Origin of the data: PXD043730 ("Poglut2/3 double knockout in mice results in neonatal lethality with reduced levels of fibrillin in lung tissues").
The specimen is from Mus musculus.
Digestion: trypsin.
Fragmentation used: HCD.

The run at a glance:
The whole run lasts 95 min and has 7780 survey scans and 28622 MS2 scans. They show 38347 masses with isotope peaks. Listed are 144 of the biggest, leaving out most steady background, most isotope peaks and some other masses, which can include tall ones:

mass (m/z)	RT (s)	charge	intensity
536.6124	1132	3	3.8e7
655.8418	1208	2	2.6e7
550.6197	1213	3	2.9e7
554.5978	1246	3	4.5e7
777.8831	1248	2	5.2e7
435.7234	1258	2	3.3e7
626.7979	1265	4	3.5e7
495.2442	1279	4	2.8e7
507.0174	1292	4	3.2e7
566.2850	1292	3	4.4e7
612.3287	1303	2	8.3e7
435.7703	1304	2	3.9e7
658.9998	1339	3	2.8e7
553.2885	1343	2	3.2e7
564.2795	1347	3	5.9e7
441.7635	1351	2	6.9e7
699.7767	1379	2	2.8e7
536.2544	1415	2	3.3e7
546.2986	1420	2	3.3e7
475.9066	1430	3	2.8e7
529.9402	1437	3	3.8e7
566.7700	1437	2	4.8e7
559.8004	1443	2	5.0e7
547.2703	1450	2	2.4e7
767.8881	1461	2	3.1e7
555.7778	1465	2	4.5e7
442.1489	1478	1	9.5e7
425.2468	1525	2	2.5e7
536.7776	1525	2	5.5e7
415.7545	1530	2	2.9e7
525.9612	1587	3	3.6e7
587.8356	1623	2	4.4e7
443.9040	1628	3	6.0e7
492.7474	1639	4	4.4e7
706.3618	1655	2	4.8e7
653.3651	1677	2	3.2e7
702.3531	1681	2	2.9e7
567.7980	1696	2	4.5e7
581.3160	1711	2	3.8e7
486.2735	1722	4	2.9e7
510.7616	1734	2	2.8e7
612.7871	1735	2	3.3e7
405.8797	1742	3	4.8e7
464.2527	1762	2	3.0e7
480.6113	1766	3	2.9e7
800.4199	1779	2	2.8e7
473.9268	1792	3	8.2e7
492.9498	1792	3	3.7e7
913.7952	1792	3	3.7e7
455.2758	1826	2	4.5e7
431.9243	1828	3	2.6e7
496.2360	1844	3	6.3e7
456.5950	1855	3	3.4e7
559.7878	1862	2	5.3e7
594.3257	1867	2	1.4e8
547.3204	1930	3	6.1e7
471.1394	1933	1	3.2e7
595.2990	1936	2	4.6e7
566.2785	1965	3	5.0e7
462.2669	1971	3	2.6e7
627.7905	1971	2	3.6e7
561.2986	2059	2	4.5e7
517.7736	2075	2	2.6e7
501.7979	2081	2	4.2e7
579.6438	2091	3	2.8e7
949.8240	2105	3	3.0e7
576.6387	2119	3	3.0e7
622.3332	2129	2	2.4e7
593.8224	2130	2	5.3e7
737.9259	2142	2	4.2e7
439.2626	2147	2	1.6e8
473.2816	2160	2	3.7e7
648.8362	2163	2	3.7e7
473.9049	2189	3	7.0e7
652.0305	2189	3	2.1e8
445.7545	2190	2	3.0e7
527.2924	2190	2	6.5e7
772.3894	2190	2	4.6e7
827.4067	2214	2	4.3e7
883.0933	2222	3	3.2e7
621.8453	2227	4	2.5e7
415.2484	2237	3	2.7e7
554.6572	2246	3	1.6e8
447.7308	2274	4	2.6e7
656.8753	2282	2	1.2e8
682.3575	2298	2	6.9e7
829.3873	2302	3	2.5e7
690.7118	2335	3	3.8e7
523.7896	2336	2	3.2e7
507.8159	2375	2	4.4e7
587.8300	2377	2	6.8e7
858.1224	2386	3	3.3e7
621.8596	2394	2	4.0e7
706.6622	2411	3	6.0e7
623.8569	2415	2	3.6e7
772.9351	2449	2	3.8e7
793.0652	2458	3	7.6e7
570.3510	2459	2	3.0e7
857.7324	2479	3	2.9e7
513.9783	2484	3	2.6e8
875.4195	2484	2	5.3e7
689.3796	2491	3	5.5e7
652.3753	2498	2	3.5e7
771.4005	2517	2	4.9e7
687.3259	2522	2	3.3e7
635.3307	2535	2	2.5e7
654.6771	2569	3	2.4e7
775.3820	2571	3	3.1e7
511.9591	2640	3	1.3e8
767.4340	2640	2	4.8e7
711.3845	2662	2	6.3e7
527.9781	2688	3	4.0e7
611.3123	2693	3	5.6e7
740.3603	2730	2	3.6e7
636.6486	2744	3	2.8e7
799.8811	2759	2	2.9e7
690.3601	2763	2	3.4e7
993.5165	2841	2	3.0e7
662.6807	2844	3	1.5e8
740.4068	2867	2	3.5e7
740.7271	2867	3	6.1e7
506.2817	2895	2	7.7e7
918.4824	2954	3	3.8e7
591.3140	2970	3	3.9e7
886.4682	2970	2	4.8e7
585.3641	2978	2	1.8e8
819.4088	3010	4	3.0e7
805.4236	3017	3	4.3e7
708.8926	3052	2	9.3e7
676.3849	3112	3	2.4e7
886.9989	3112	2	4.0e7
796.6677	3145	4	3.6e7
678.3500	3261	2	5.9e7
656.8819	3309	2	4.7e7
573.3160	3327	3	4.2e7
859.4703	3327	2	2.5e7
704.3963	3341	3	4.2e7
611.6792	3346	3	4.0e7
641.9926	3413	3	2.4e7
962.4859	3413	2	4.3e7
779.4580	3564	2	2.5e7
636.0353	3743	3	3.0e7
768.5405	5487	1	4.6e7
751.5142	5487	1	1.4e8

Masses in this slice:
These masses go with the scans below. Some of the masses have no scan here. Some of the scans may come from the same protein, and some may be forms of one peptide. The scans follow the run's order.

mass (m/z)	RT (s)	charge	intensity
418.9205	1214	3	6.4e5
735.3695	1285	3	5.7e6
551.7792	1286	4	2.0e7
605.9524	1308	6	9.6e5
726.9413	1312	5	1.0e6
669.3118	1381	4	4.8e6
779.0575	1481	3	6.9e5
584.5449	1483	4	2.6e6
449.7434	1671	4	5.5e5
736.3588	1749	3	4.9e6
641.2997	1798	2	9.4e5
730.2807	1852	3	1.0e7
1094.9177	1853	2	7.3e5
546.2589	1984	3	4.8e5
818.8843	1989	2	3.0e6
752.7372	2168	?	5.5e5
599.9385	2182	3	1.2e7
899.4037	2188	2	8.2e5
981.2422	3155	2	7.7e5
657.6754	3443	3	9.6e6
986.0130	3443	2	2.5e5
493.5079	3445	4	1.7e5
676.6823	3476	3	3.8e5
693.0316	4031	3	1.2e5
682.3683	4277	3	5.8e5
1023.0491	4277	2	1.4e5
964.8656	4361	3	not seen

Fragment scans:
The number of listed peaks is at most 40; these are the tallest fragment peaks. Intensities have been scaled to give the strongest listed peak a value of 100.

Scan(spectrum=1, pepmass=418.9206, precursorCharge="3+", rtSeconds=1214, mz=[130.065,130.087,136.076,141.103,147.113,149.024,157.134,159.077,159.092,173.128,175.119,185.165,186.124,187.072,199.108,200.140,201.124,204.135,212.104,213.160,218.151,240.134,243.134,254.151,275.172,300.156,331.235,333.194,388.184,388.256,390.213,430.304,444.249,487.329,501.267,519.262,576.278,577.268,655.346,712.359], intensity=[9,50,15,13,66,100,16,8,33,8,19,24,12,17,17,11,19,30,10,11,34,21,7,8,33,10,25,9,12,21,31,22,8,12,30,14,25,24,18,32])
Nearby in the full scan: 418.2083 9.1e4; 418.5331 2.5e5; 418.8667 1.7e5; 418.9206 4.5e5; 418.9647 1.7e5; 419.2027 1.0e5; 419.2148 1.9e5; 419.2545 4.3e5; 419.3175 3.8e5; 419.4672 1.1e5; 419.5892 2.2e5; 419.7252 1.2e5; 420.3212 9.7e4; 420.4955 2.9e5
Peptide call: (cam)-LSKDPNIVIAK
Certainty: 0.60
Other candidates: LSK(cam)DPNIVIAK (0.10)
Protein: Protein disulfide-isomerase A3 (Pdia3, P27773), if the peptide is right
Labelled peaks for the first candidate: 147.113 [y1], 130.087 [y1-NH3], 218.151 [y2], 712.359 [b6], 501.267 [b4], 331.235 [y3], 430.304 [y4], 240.134 [b2-H2O], 201.124 [y2-NH3], 200.140 [y2-H2O]

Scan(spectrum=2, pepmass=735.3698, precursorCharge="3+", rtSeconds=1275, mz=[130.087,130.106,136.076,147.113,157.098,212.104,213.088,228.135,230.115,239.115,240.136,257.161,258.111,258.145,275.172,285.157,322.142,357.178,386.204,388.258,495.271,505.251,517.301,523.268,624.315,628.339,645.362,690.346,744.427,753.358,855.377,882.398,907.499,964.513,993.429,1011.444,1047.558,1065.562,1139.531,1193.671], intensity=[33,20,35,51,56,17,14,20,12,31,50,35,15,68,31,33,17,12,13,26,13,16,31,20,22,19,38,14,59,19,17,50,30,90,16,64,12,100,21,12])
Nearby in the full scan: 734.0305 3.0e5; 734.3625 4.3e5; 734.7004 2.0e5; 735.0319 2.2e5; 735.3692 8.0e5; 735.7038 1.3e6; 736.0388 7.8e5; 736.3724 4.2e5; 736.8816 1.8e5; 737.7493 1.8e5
Peptide call: GVQTHTEEEKTGYVQELQK
Certainty: 0.99
Other candidates: nothing close
Protein: Follistatin-related protein 1 (Fstl1, Q62356)
Labelled peaks: 1065.562 [y9], 964.513 [y8], 258.145 [y2-NH3], 1011.444 [b9], 744.427 [y6], 157.098 [b2], 147.113 [y1], 882.398 [b8], 645.362 [y5], 136.076 [imm(Y)], 257.161 [a3], 130.087 [y1-NH3], 285.157 [b3], 275.172 [y2], 239.115 [TH internal], 517.301 [y4], 907.499 [y7], 388.258 [y3], 624.315 [b6], 1139.531 [b10], 523.268 [b5], 228.135 [VQ internal], 628.339 [y5-NH3], 753.358 [b7], 322.142 [TGY internal], 212.104 [QT-H2O internal], 993.429 [b9-H2O], 505.251 [b5-H2O], 258.111 [QE internal], 386.204 [b4], 495.271 [a5], 1193.671 [y10], 230.115 [QT internal], 1047.558 [y9-H2O], 357.178 [VQE internal]

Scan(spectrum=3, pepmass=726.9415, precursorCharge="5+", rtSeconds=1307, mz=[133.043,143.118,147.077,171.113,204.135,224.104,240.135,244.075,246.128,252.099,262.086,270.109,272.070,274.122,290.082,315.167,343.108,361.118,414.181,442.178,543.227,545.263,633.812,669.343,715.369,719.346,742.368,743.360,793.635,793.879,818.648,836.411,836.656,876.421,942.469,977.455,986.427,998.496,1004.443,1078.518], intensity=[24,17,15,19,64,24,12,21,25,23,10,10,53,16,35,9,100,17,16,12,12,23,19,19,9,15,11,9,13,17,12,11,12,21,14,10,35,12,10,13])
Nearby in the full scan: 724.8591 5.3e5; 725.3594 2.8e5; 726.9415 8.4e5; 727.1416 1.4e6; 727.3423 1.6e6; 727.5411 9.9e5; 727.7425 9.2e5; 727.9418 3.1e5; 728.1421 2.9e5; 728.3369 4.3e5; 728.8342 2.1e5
Peptide call: EC(cam)AVTEKGEPTC(cam)LC(cam)IEQC(cam)KPHKRPVC(cam)GSN(deam)GK
Certainty: 0.55
Other candidates: nothing close
Protein: Follistatin-related protein 1 (Fstl1, Q62356), if the peptide is right
Labelled peaks: 343.108 [b3-H2O], 204.135 [y2], 272.070 [b2-H2O], 986.427 [b9-H2O], 290.082 [b2], 246.128 [C(cam)L-CO internal], 133.043 [imm(C(cam))], 876.421 [y22^3], 669.343 [y12^2], 171.113 [AV internal], 143.118 [AV-CO internal], 361.118 [b3], 414.181 [PVC(cam)G internal], 274.122 [C(cam)L internal], 719.346 [y18^3], 1078.518 [y18^2], 543.227 [b5-H2O], 998.496 [y17^2], 442.178 [b4-H2O], 262.086 [a2], 1004.443 [b9], 315.167 [EKG internal]

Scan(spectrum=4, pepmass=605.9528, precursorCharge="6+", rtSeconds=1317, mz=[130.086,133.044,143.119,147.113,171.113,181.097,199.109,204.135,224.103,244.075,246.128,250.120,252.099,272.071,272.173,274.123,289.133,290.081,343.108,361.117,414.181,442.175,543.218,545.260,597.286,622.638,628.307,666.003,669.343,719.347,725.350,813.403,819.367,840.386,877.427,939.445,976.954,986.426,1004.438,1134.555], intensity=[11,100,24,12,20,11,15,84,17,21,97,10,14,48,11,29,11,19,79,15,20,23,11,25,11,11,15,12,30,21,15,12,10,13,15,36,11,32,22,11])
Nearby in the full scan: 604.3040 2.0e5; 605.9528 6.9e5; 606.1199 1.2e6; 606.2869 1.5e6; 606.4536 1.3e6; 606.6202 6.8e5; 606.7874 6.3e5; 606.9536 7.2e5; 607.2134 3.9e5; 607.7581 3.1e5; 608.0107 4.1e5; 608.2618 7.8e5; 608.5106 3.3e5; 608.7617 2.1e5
Peptide call: EC(cam)AVTEKGEPTC(cam)LC(cam)IEQC(cam)KPHKRPVC(cam)GSN(deam)GK
Certainty: 0.85
Other candidates: nothing close
Protein: Follistatin-related protein 1 (Fstl1, Q62356)
Labelled peaks: 133.044 [imm(C(cam))], 246.128 [C(cam)L-CO internal], 204.135 [y2], 343.108 [b3-H2O], 272.071 [b2-H2O], 986.426 [b9-H2O], 669.343 [y12^2], 274.123 [C(cam)L internal], 143.119 [AV-CO internal], 442.175 [b4-H2O], 1004.438 [b9], 719.347 [y18^3], 171.113 [AV internal], 414.181 [PVC(cam)G internal], 290.081 [b2], 628.307 [y16^3], 877.427 [y15^2], 361.117 [b3], 199.109 [PT internal], 813.403 [y14^2], 666.003 [y17^3], 147.113 [y1], 130.086 [y1-NH3], 289.133 [C(cam)K internal], 181.097 [PT-H2O internal], 819.367 [y8]

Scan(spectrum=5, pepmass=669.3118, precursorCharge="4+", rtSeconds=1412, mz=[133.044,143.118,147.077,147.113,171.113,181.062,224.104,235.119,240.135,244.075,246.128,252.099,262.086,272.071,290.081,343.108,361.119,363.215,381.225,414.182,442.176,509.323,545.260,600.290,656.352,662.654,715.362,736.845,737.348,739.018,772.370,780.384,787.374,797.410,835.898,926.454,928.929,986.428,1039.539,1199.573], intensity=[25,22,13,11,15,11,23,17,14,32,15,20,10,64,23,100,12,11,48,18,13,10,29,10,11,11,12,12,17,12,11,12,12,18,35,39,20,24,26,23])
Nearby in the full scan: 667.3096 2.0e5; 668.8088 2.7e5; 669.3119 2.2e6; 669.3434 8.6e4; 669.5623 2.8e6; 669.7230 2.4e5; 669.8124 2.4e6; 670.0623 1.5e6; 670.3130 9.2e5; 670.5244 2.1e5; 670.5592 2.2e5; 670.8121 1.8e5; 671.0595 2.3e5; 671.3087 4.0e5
Against scan 4, this peptide measures about 956.46 Da lighter. The peaks in common include that scan's b2, b3 and y1.
Peptide call: EC(cam)AVTEKGEPTC(cam)LC(cam)IEQC(cam)KPHK
Certainty: 0.99
Other candidates: nothing close
Protein: Follistatin-related protein 1 (Fstl1, Q62356)
Labelled peaks: 343.108 [b3-H2O], 272.071 [b2-H2O], 381.225 [y3], 926.454 [y7], 835.898 [y13^2], 1039.539 [y8], 133.044 [imm(C(cam))], 986.428 [b9-H2O], 1199.573 [y9], 290.081 [b2], 143.118 [AV-CO internal], 928.929 [y15^2], 797.410 [y6], 235.119 [PH internal], 737.348 [y11^2+i], 171.113 [AV internal], 442.176 [b4-H2O], 361.119 [b3], 739.018 [y18^3], 736.845 [y11^2], 780.384 [y6-NH3], 787.374 [y12^2], 147.113 [y1], 363.215 [y3-H2O], 600.290 [y9^2], 262.086 [a2], 509.323 [y4]

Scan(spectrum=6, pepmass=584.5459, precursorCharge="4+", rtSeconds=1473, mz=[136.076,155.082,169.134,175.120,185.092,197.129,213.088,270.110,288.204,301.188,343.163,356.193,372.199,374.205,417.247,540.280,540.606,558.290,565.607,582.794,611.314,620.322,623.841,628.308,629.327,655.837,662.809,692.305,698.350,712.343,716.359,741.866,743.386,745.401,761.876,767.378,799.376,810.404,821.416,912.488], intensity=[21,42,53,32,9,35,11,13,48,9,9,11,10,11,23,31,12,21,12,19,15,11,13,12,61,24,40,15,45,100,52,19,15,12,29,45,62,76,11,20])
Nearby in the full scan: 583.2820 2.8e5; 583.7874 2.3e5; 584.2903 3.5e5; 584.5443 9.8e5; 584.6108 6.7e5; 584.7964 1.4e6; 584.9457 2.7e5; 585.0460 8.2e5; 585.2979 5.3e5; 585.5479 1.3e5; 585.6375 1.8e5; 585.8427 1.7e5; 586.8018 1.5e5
Peptide call: KSASPSASPVVC(cam)YQANRDELR
Certainty: 0.99
Other candidates: nothing close
Protein: Follistatin-related protein 1 (Fstl1, Q62356)
Labelled peaks: 712.343 [y11^2], 810.404 [y13^2], 629.327 [b7], 169.134 [PV-CO internal], 716.359 [b8], 288.204 [y2], 767.378 [b15^2], 698.350 [b8-H2O], 662.809 [y10^2], 197.129 [PV internal], 175.120 [y1], 540.280 [b6-H2O], 761.876 [y12^2], 417.247 [y3], 558.290 [b6], 136.076 [imm(Y)], 912.488 [b10], 582.794 [y9^2], 611.314 [b7-H2O], 540.606 [y13^3], 374.205 [b4], 356.193 [b4-H2O], 185.092 [SP internal], 343.163 [SASP internal]

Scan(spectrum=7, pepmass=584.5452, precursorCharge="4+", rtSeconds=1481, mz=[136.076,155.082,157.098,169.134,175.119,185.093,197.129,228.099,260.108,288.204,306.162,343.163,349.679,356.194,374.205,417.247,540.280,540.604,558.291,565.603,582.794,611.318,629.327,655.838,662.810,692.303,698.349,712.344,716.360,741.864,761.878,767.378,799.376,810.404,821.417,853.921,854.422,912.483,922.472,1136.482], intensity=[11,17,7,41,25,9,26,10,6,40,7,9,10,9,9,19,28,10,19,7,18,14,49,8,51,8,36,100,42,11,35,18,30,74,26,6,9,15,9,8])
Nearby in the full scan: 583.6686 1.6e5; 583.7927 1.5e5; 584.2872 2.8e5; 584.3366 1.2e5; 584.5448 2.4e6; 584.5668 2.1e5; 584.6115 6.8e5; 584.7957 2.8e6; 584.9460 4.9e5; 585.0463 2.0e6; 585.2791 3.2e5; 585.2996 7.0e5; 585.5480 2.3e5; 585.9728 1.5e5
The same precursor as scan 6 and at about the same time. Recurring here: scan 6's y2, y3, y9^2, y10^2, y11^2, y12^2, y13^2 and y13^3.
Peptide call: KSASPSASPVVC(cam)YQANRDELR
Certainty: 0.99
Other candidates: nothing close
Protein: Follistatin-related protein 1 (Fstl1, Q62356)
Labelled peaks: 712.344 [y11^2], 810.404 [y13^2], 662.810 [y10^2], 629.327 [b7], 716.360 [b8], 169.134 [PV-CO internal], 288.204 [y2], 698.349 [b8-H2O], 761.878 [y12^2], 540.280 [b6-H2O], 197.129 [PV internal], 175.119 [y1], 417.247 [y3], 558.291 [b6], 582.794 [y9^2], 767.378 [b15^2], 912.483 [b10], 611.318 [b7-H2O], 136.076 [imm(Y)], 540.604 [y13^3], 349.679 [b8-H2O^2], 185.093 [SP internal], 343.163 [SASP internal], 374.205 [b4], 356.194 [b4-H2O], 854.422 [y14^2+i], 157.098 [SP-CO internal], 306.162 [b7-H2O^2], 260.108 [VC(cam) internal], 853.921 [y14^2]

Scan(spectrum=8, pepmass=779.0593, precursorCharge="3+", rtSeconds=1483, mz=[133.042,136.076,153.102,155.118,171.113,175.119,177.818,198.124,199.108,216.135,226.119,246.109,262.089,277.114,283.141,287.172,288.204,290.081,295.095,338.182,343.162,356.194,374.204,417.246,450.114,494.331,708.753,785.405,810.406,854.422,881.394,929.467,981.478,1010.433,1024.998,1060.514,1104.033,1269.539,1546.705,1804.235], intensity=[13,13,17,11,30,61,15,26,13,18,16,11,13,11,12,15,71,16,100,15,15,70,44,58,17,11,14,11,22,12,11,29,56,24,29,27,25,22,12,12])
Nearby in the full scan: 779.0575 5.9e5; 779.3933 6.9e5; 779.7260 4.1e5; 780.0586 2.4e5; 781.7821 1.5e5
The same neutral mass as scan 6, at another charge and at about the same time. Recurring here: scan 6's b4, y1, y2, y3 and y13^2.
Peptide call: KSASPSASPVVC(cam)YQANRDELR
Certainty: 0.90
Other candidates: nothing close
Protein: Follistatin-related protein 1 (Fstl1, Q62356)
Labelled peaks: 288.204 [y2], 356.194 [b4-H2O], 175.119 [y1], 417.246 [y3], 981.478 [y17^2], 374.204 [b4], 1024.998 [y18^2], 1060.514 [y19^2], 198.124 [b2-H2O], 1104.033 [y20^2], 810.406 [y13^2], 216.135 [b2], 343.162 [SASP internal], 287.172 [b3], 133.042 [imm(C(cam))], 136.076 [imm(Y)], 199.108 [b2-NH3], 246.109 [SAS internal]

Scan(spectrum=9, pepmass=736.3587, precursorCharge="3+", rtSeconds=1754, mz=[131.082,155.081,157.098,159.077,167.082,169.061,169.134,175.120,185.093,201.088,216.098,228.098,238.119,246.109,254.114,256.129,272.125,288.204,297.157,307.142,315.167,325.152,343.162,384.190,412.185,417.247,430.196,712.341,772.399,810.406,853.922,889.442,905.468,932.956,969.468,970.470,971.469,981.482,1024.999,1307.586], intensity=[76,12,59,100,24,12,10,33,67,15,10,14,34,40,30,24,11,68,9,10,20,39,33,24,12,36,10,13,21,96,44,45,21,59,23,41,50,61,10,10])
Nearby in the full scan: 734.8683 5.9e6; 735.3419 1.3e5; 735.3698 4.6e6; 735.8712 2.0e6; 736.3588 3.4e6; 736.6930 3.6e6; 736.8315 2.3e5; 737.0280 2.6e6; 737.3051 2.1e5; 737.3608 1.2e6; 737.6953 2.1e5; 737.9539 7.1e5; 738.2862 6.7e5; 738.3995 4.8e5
Against scan 7, this peptide measures about 128.10 Da lighter. Recurring here: that scan's y1, y2, y3, y11^2, y13^2 and y14^2. Moved by the same mass: that scan's b4 to 246.109 (b3 here), b6 to 430.196 (b5 here).
Peptide call: SASPSASPVVC(cam)YQANRDELR
Certainty: 0.99
Other candidates: nothing close
Protein: Follistatin-related protein 1 (Fstl1, Q62356)
Labelled peaks: 159.077 [b2], 810.406 [y13^2], 131.082 [a2], 288.204 [y2], 185.093 [SP internal], 981.482 [y17^2], 157.098 [SP-CO internal], 932.956 [y16^2], 889.442 [y15^2], 853.922 [y14^2], 246.109 [b3], 325.152 [b4-H2O], 417.247 [y3], 238.119 [ASP-H2O internal], 175.120 [y1], 343.162 [b4], 254.114 [SPS-H2O internal], 256.129 [ASP internal], 167.082 [SP-H2O internal], 315.167 [a4], 228.098 [b3-H2O], 712.341 [y11^2], 412.185 [b5-H2O], 272.125 [SPS internal], 1307.586 [y10-NH3], 430.196 [b5], 1024.999 [y18^2]

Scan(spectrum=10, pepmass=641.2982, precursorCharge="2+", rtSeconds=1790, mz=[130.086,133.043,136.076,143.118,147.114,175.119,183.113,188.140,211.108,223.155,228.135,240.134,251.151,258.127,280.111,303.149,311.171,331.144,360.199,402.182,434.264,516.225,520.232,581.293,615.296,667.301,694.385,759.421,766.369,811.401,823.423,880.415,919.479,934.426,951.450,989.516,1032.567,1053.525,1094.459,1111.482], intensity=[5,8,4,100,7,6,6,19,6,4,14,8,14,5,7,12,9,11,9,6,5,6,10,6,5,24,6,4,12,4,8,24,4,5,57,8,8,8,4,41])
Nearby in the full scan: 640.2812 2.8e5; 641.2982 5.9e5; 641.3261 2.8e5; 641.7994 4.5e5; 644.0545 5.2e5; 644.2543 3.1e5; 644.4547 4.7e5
Peptide call: (cam)-IC(cam)ANVFC(cam)GAGR
Certainty: 0.85
Other candidates: nothing close
Protein: Follistatin-related protein 1 (Fstl1, Q62356)
Labelled peaks: 143.118 [a1], 951.450 [y9], 1111.482 [y10], 880.415 [y8], 667.301 [y6], 303.149 [a2], 766.369 [y7], 331.144 [b2], 520.232 [y5], 360.199 [y4], 133.043 [imm(C(cam))], 516.225 [b4], 175.119 [y1], 402.182 [b3], 615.296 [b5], 934.426 [y9-NH3], 1094.459 [y10-NH3]

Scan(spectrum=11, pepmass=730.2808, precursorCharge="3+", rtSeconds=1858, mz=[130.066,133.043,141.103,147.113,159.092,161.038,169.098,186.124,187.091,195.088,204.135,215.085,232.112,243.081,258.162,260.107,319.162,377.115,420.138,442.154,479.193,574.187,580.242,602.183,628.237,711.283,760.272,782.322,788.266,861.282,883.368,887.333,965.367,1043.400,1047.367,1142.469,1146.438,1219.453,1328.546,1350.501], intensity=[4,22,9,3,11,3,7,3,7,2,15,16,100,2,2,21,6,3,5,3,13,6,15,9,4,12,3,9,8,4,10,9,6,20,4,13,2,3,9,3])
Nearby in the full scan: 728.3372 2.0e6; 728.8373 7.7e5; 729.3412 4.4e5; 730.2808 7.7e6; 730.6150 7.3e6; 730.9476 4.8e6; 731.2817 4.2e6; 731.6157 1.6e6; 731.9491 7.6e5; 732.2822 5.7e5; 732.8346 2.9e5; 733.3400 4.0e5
Peptide call: C(cam)VC(cam)SC(cam)GHWVC(cam)TAMTC(cam)DGK
Certainty: 0.99
Other candidates: nothing close
Protein: Follistatin-related protein 1 (Fstl1, Q62356)
Labelled peaks: 232.112 [a2], 133.043 [a1], 260.107 [b2], 1043.400 [y9], 580.242 [y5], 204.135 [y2], 1142.469 [y10], 479.193 [y4], 711.283 [y6], 159.092 [imm(W)], 883.368 [y8], 782.322 [y7], 1328.546 [y11], 319.162 [y3], 965.367 [y16^2], 420.138 [b3], 861.282 [b7], 1047.367 [b8], 186.124 [y2-H2O], 442.154 [SC(cam)GH internal], 147.113 [y1], 377.115 [TC(cam)D internal], 195.088 [GH internal], 1146.438 [b9]

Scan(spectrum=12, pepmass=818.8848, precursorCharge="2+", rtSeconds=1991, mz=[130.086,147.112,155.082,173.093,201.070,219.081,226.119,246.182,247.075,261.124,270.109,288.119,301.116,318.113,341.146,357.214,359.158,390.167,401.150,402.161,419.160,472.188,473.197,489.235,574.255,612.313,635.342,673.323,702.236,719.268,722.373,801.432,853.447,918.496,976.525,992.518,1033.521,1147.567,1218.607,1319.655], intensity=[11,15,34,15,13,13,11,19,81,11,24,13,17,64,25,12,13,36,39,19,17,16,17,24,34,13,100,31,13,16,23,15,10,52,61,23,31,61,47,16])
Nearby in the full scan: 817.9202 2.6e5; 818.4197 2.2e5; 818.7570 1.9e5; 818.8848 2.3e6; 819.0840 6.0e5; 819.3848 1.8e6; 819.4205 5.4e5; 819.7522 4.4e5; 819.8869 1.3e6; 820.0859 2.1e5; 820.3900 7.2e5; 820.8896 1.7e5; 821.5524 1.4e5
Peptide call: MDATANDVPSPYEVK
Certainty: 0.98
Other candidates: nothing close
Protein: Protein disulfide-isomerase A3 (Pdia3, P27773)
Labelled peaks: 635.342 [y5], 247.075 [b2], 318.113 [b3], 1147.567 [y10], 918.496 [y8], 1218.607 [y11], 401.150 [b4-H2O], 390.167 [PYE internal], 155.082 [AT-H2O internal], 574.255 [PSPYE internal], 673.323 [PSPYEV internal], 1033.521 [y9], 270.109 [DAT-H2O internal], 489.235 [PYEV internal], 722.373 [y6], 246.182 [y2], 402.161 [TAND internal], 301.116 [AND internal], 419.160 [b4], 1319.655 [y12], 472.188 [b5-H2O], 719.268 [b7], 173.093 [AT internal], 147.112 [y1], 288.119 [DAT internal], 219.081 [a2], 702.236 [b7-NH3], 359.158 [DATA internal], 357.214 [y3-H2O], 261.124 [PY internal], 130.086 [y1-NH3]

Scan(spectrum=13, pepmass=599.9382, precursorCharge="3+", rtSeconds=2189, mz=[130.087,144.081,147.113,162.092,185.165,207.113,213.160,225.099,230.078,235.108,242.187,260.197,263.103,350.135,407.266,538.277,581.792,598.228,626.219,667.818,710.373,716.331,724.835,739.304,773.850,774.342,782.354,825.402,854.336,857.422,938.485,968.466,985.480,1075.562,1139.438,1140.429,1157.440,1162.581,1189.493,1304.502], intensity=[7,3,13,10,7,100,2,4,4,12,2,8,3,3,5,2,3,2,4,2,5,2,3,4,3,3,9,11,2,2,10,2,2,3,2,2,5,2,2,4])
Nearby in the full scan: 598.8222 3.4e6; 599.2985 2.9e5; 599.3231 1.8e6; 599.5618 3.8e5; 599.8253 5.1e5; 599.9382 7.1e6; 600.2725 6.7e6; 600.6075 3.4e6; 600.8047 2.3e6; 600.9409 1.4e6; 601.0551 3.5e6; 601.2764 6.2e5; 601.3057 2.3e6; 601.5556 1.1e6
Peptide call: SFDNGDSHLDSSEFLK
Certainty: 0.99
Other candidates: nothing close
Protein: Follistatin-related protein 1 (Fstl1, Q62356)
Labelled peaks: 207.113 [a2], 147.113 [y1], 235.108 [b2], 825.402 [y7], 938.485 [y8], 782.354 [y14^2], 260.197 [y2], 130.087 [y1-NH3], 710.373 [y6], 407.266 [y3], 225.099 [SH internal], 230.078 [DN internal], 263.103 [FD internal], 724.835 [y13^2], 350.135 [b3], 581.792 [y10^2], 667.818 [y12^2], 538.277 [y9^2], 1162.581 [y10], 716.331 [y13-NH3^2], 242.187 [y2-H2O]

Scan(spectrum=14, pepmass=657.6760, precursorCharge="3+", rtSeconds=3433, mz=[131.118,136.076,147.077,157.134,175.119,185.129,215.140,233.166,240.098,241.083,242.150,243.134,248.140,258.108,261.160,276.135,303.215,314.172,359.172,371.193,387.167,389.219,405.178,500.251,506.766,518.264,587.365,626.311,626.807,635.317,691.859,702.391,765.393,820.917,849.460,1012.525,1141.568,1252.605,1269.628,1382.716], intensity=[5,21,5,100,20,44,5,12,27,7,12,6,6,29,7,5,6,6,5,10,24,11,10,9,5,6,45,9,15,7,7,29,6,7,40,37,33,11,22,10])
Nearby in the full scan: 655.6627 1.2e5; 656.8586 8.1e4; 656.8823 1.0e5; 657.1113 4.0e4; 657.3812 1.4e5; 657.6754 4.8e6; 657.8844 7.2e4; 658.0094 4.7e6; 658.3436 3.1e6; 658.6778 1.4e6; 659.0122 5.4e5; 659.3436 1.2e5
Peptide call: ALEQFLQEYFDGNLKR
Certainty: 0.99
Other candidates: nothing close
Protein: Protein disulfide-isomerase A3 (Pdia3, P27773)
Labelled peaks: 157.134 [a2], 587.365 [y5], 185.129 [b2], 849.460 [y7], 1012.525 [y8], 1141.568 [y9], 258.108 [EQ internal], 702.391 [b6], 240.098 [EQ-H2O internal], 387.167 [EQF-H2O internal], 1269.628 [b10], 136.076 [imm(Y)], 175.119 [y1], 626.807 [y10-NH3^2], 233.166 [FL-CO internal], 242.150 [LQ internal], 389.219 [QFL internal], 371.193 [LEQ internal], 405.178 [EQF internal], 1382.716 [y11], 626.311 [y10-H2O^2], 691.859 [y11^2], 820.917 [y13-NH3^2], 261.160 [FL internal], 635.317 [y10^2], 248.140 [QF-CO internal], 314.172 [b3], 765.393 [y12^2], 303.215 [y2], 243.134 [LE internal], 518.264 [LEQF internal], 215.140 [LE-CO internal], 276.135 [QF internal], 506.766 [y8^2]

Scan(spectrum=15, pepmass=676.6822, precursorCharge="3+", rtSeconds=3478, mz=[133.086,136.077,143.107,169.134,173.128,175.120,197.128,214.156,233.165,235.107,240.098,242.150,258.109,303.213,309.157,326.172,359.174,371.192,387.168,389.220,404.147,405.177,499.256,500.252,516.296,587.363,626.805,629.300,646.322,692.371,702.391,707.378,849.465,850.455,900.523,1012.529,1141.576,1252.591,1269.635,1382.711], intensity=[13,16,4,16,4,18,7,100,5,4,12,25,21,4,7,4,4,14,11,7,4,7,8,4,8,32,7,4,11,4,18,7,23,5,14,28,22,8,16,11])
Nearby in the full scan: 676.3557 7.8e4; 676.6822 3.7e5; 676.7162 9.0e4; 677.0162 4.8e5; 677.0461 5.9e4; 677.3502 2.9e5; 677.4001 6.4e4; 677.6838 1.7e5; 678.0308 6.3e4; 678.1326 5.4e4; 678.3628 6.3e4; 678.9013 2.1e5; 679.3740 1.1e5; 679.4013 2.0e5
Relative to scan 14, the neutral mass is about 57.02 Da heavier. Shared peaks include that scan's y1, y2, y5, y7, y8, y9 and y11. Shifted by that mass: scan 14's b2 to 242.150, b3 to 371.192.
Peptide call: (cam)-ALEQFLQEYFDGNLKR
Certainty: 0.70
Other candidates: nothing close
Protein: Protein disulfide-isomerase A3 (Pdia3, P27773), if the peptide is right
Labelled peaks: 214.156 [a2], 587.363 [y5], 1012.529 [y8], 242.150 [b2], 849.465 [y7], 1141.576 [y9], 258.109 [EQ internal], 175.120 [y1], 702.391 [y6], 136.077 [imm(Y)], 1269.635 [y10], 371.192 [b3], 240.098 [EQ-H2O internal], 646.322 [b5], 1382.711 [y11], 387.168 [EQF-H2O internal], 1252.591 [y10-NH3], 499.256 [b4], 389.220 [QFL internal], 405.177 [EQF internal], 626.805 [y10-NH3^2], 303.213 [y2], 629.300 [b5-NH3]

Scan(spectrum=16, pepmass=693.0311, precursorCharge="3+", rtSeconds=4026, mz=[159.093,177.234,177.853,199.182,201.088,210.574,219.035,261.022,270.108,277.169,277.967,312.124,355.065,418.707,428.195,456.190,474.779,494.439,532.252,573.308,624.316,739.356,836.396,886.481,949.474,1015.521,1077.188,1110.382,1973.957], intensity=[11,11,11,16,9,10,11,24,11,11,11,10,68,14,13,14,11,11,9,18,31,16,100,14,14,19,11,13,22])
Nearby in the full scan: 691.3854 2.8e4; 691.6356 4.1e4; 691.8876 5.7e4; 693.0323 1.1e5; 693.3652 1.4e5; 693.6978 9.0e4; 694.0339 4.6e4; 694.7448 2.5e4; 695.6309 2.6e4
Peptide call: LIQW(diox)LEAEIIPDGWFSK
Certainty: 0.35
Other candidates: nothing close
Protein: Follistatin-related protein 1 (Fstl1, Q62356), if the peptide is right
Labelled peaks: 836.396 [y7], 624.316 [y5], 1015.521 [b8], 573.308 [b4], 199.182 [a2], 739.356 [y6], 418.707 [y7^2], 886.481 [b7], 456.190 [PDGW internal], 949.474 [y8], 159.093 [imm(W)], 201.088 [EA internal]

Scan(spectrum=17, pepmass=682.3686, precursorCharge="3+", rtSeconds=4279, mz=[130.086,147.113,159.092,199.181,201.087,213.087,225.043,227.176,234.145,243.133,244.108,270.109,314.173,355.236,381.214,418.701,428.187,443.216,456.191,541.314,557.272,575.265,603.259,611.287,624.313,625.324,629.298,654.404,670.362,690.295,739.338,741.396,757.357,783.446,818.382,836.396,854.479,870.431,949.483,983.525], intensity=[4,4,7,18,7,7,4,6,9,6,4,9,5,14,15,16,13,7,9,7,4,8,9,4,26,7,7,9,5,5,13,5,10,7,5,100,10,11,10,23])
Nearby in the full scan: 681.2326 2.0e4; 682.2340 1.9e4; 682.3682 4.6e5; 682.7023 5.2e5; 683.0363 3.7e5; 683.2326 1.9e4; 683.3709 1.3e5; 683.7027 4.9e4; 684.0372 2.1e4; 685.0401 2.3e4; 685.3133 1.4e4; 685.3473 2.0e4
Peptide call: LIQWLEAEIIPDGWFSK
Certainty: 0.99
Other candidates: nothing close
Protein: Follistatin-related protein 1 (Fstl1, Q62356)
Labelled peaks: 836.396 [y7], 624.313 [y5], 983.525 [b8], 199.181 [a2], 418.701 [y7^2], 381.214 [y3], 355.236 [b3], 739.338 [y6], 854.479 [b7], 949.483 [y8], 456.191 [PDGW internal], 603.259 [PDGWF internal], 270.109 [PDG internal], 234.145 [y2], 654.404 [b5], 541.314 [b4], 159.092 [imm(W)], 783.446 [b6], 201.087 [EA internal], 443.216 [LEAE internal], 213.087 [PD internal], 227.176 [b2], 243.133 [LE internal], 818.382 [y7-H2O], 690.295 [PDGWFS internal], 314.173 [LEA internal], 147.113 [y1], 130.086 [y1-NH3], 557.272 [QWLE internal], 244.108 [GW internal]

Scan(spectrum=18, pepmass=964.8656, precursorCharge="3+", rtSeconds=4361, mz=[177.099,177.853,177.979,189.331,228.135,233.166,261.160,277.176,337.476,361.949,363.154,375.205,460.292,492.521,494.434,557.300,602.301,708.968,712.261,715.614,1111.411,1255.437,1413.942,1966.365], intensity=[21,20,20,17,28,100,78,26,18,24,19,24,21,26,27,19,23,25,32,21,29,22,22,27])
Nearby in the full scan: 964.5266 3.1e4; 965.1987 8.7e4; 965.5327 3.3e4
Peptide call: none found

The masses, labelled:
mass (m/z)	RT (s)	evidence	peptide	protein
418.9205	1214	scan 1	(cam)-LSKDPNIVIAK (uncertain)	Pdia3, if the peptide is right
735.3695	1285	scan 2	GVQTHTEEEKTGYVQELQK	Fstl1
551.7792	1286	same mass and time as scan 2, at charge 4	GVQTHTEEEKTGYVQELQK	Fstl1
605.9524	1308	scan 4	EC(cam)AVTEKGEPTC(cam)LC(cam)IEQC(cam)KPHKRPVC(cam)GSN(deam)GK	Fstl1
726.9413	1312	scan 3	EC(cam)AVTEKGEPTC(cam)LC(cam)IEQC(cam)KPHKRPVC(cam)GSN(deam)GK (uncertain)	Fstl1, if the peptide is right
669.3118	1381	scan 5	EC(cam)AVTEKGEPTC(cam)LC(cam)IEQC(cam)KPHK	Fstl1
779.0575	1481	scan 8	KSASPSASPVVC(cam)YQANRDELR	Fstl1
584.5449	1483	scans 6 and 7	KSASPSASPVVC(cam)YQANRDELR	Fstl1
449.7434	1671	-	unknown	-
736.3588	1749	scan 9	SASPSASPVVC(cam)YQANRDELR	Fstl1
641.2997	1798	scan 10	(cam)-IC(cam)ANVFC(cam)GAGR	Fstl1
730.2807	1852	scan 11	C(cam)VC(cam)SC(cam)GHWVC(cam)TAMTC(cam)DGK	Fstl1
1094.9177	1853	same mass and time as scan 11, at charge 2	C(cam)VC(cam)SC(cam)GHWVC(cam)TAMTC(cam)DGK	Fstl1
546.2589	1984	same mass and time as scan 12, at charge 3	MDATANDVPSPYEVK	Pdia3
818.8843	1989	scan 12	MDATANDVPSPYEVK	Pdia3
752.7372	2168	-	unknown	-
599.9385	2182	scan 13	SFDNGDSHLDSSEFLK	Fstl1
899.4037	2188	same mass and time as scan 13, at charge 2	SFDNGDSHLDSSEFLK	Fstl1
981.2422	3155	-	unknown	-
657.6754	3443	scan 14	ALEQFLQEYFDGNLKR	Pdia3
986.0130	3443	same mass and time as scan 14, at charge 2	ALEQFLQEYFDGNLKR	Pdia3
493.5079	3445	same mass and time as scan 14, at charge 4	ALEQFLQEYFDGNLKR	Pdia3
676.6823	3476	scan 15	(cam)-ALEQFLQEYFDGNLKR (uncertain)	Pdia3, if the peptide is right
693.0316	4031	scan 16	LIQW(diox)LEAEIIPDGWFSK (only a guess)	Fstl1, if the peptide is right
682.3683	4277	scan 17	LIQWLEAEIIPDGWFSK	Fstl1
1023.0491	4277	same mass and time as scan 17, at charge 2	LIQWLEAEIIPDGWFSK	Fstl1
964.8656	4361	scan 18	unknown	-

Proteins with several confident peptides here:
- Scans 2, 4, 5, 6, 7, 8, 9, 10, 11, 13 and 17: 9 peptides of Follistatin-related protein 1 (Fstl1, Q62356). These scans cover residues 28-69, 100-120, 123-139, 153-168, 251-268 and 272-290 of its 306 residues. Scans 3 and 16 may belong here too.
- Scans 12 and 14: 2 peptides of Protein disulfide-isomerase A3 (Pdia3, P27773). These scans cover residues 348-363 and 434-448 of its 505 residues. Scans 1 and 15 may belong here too.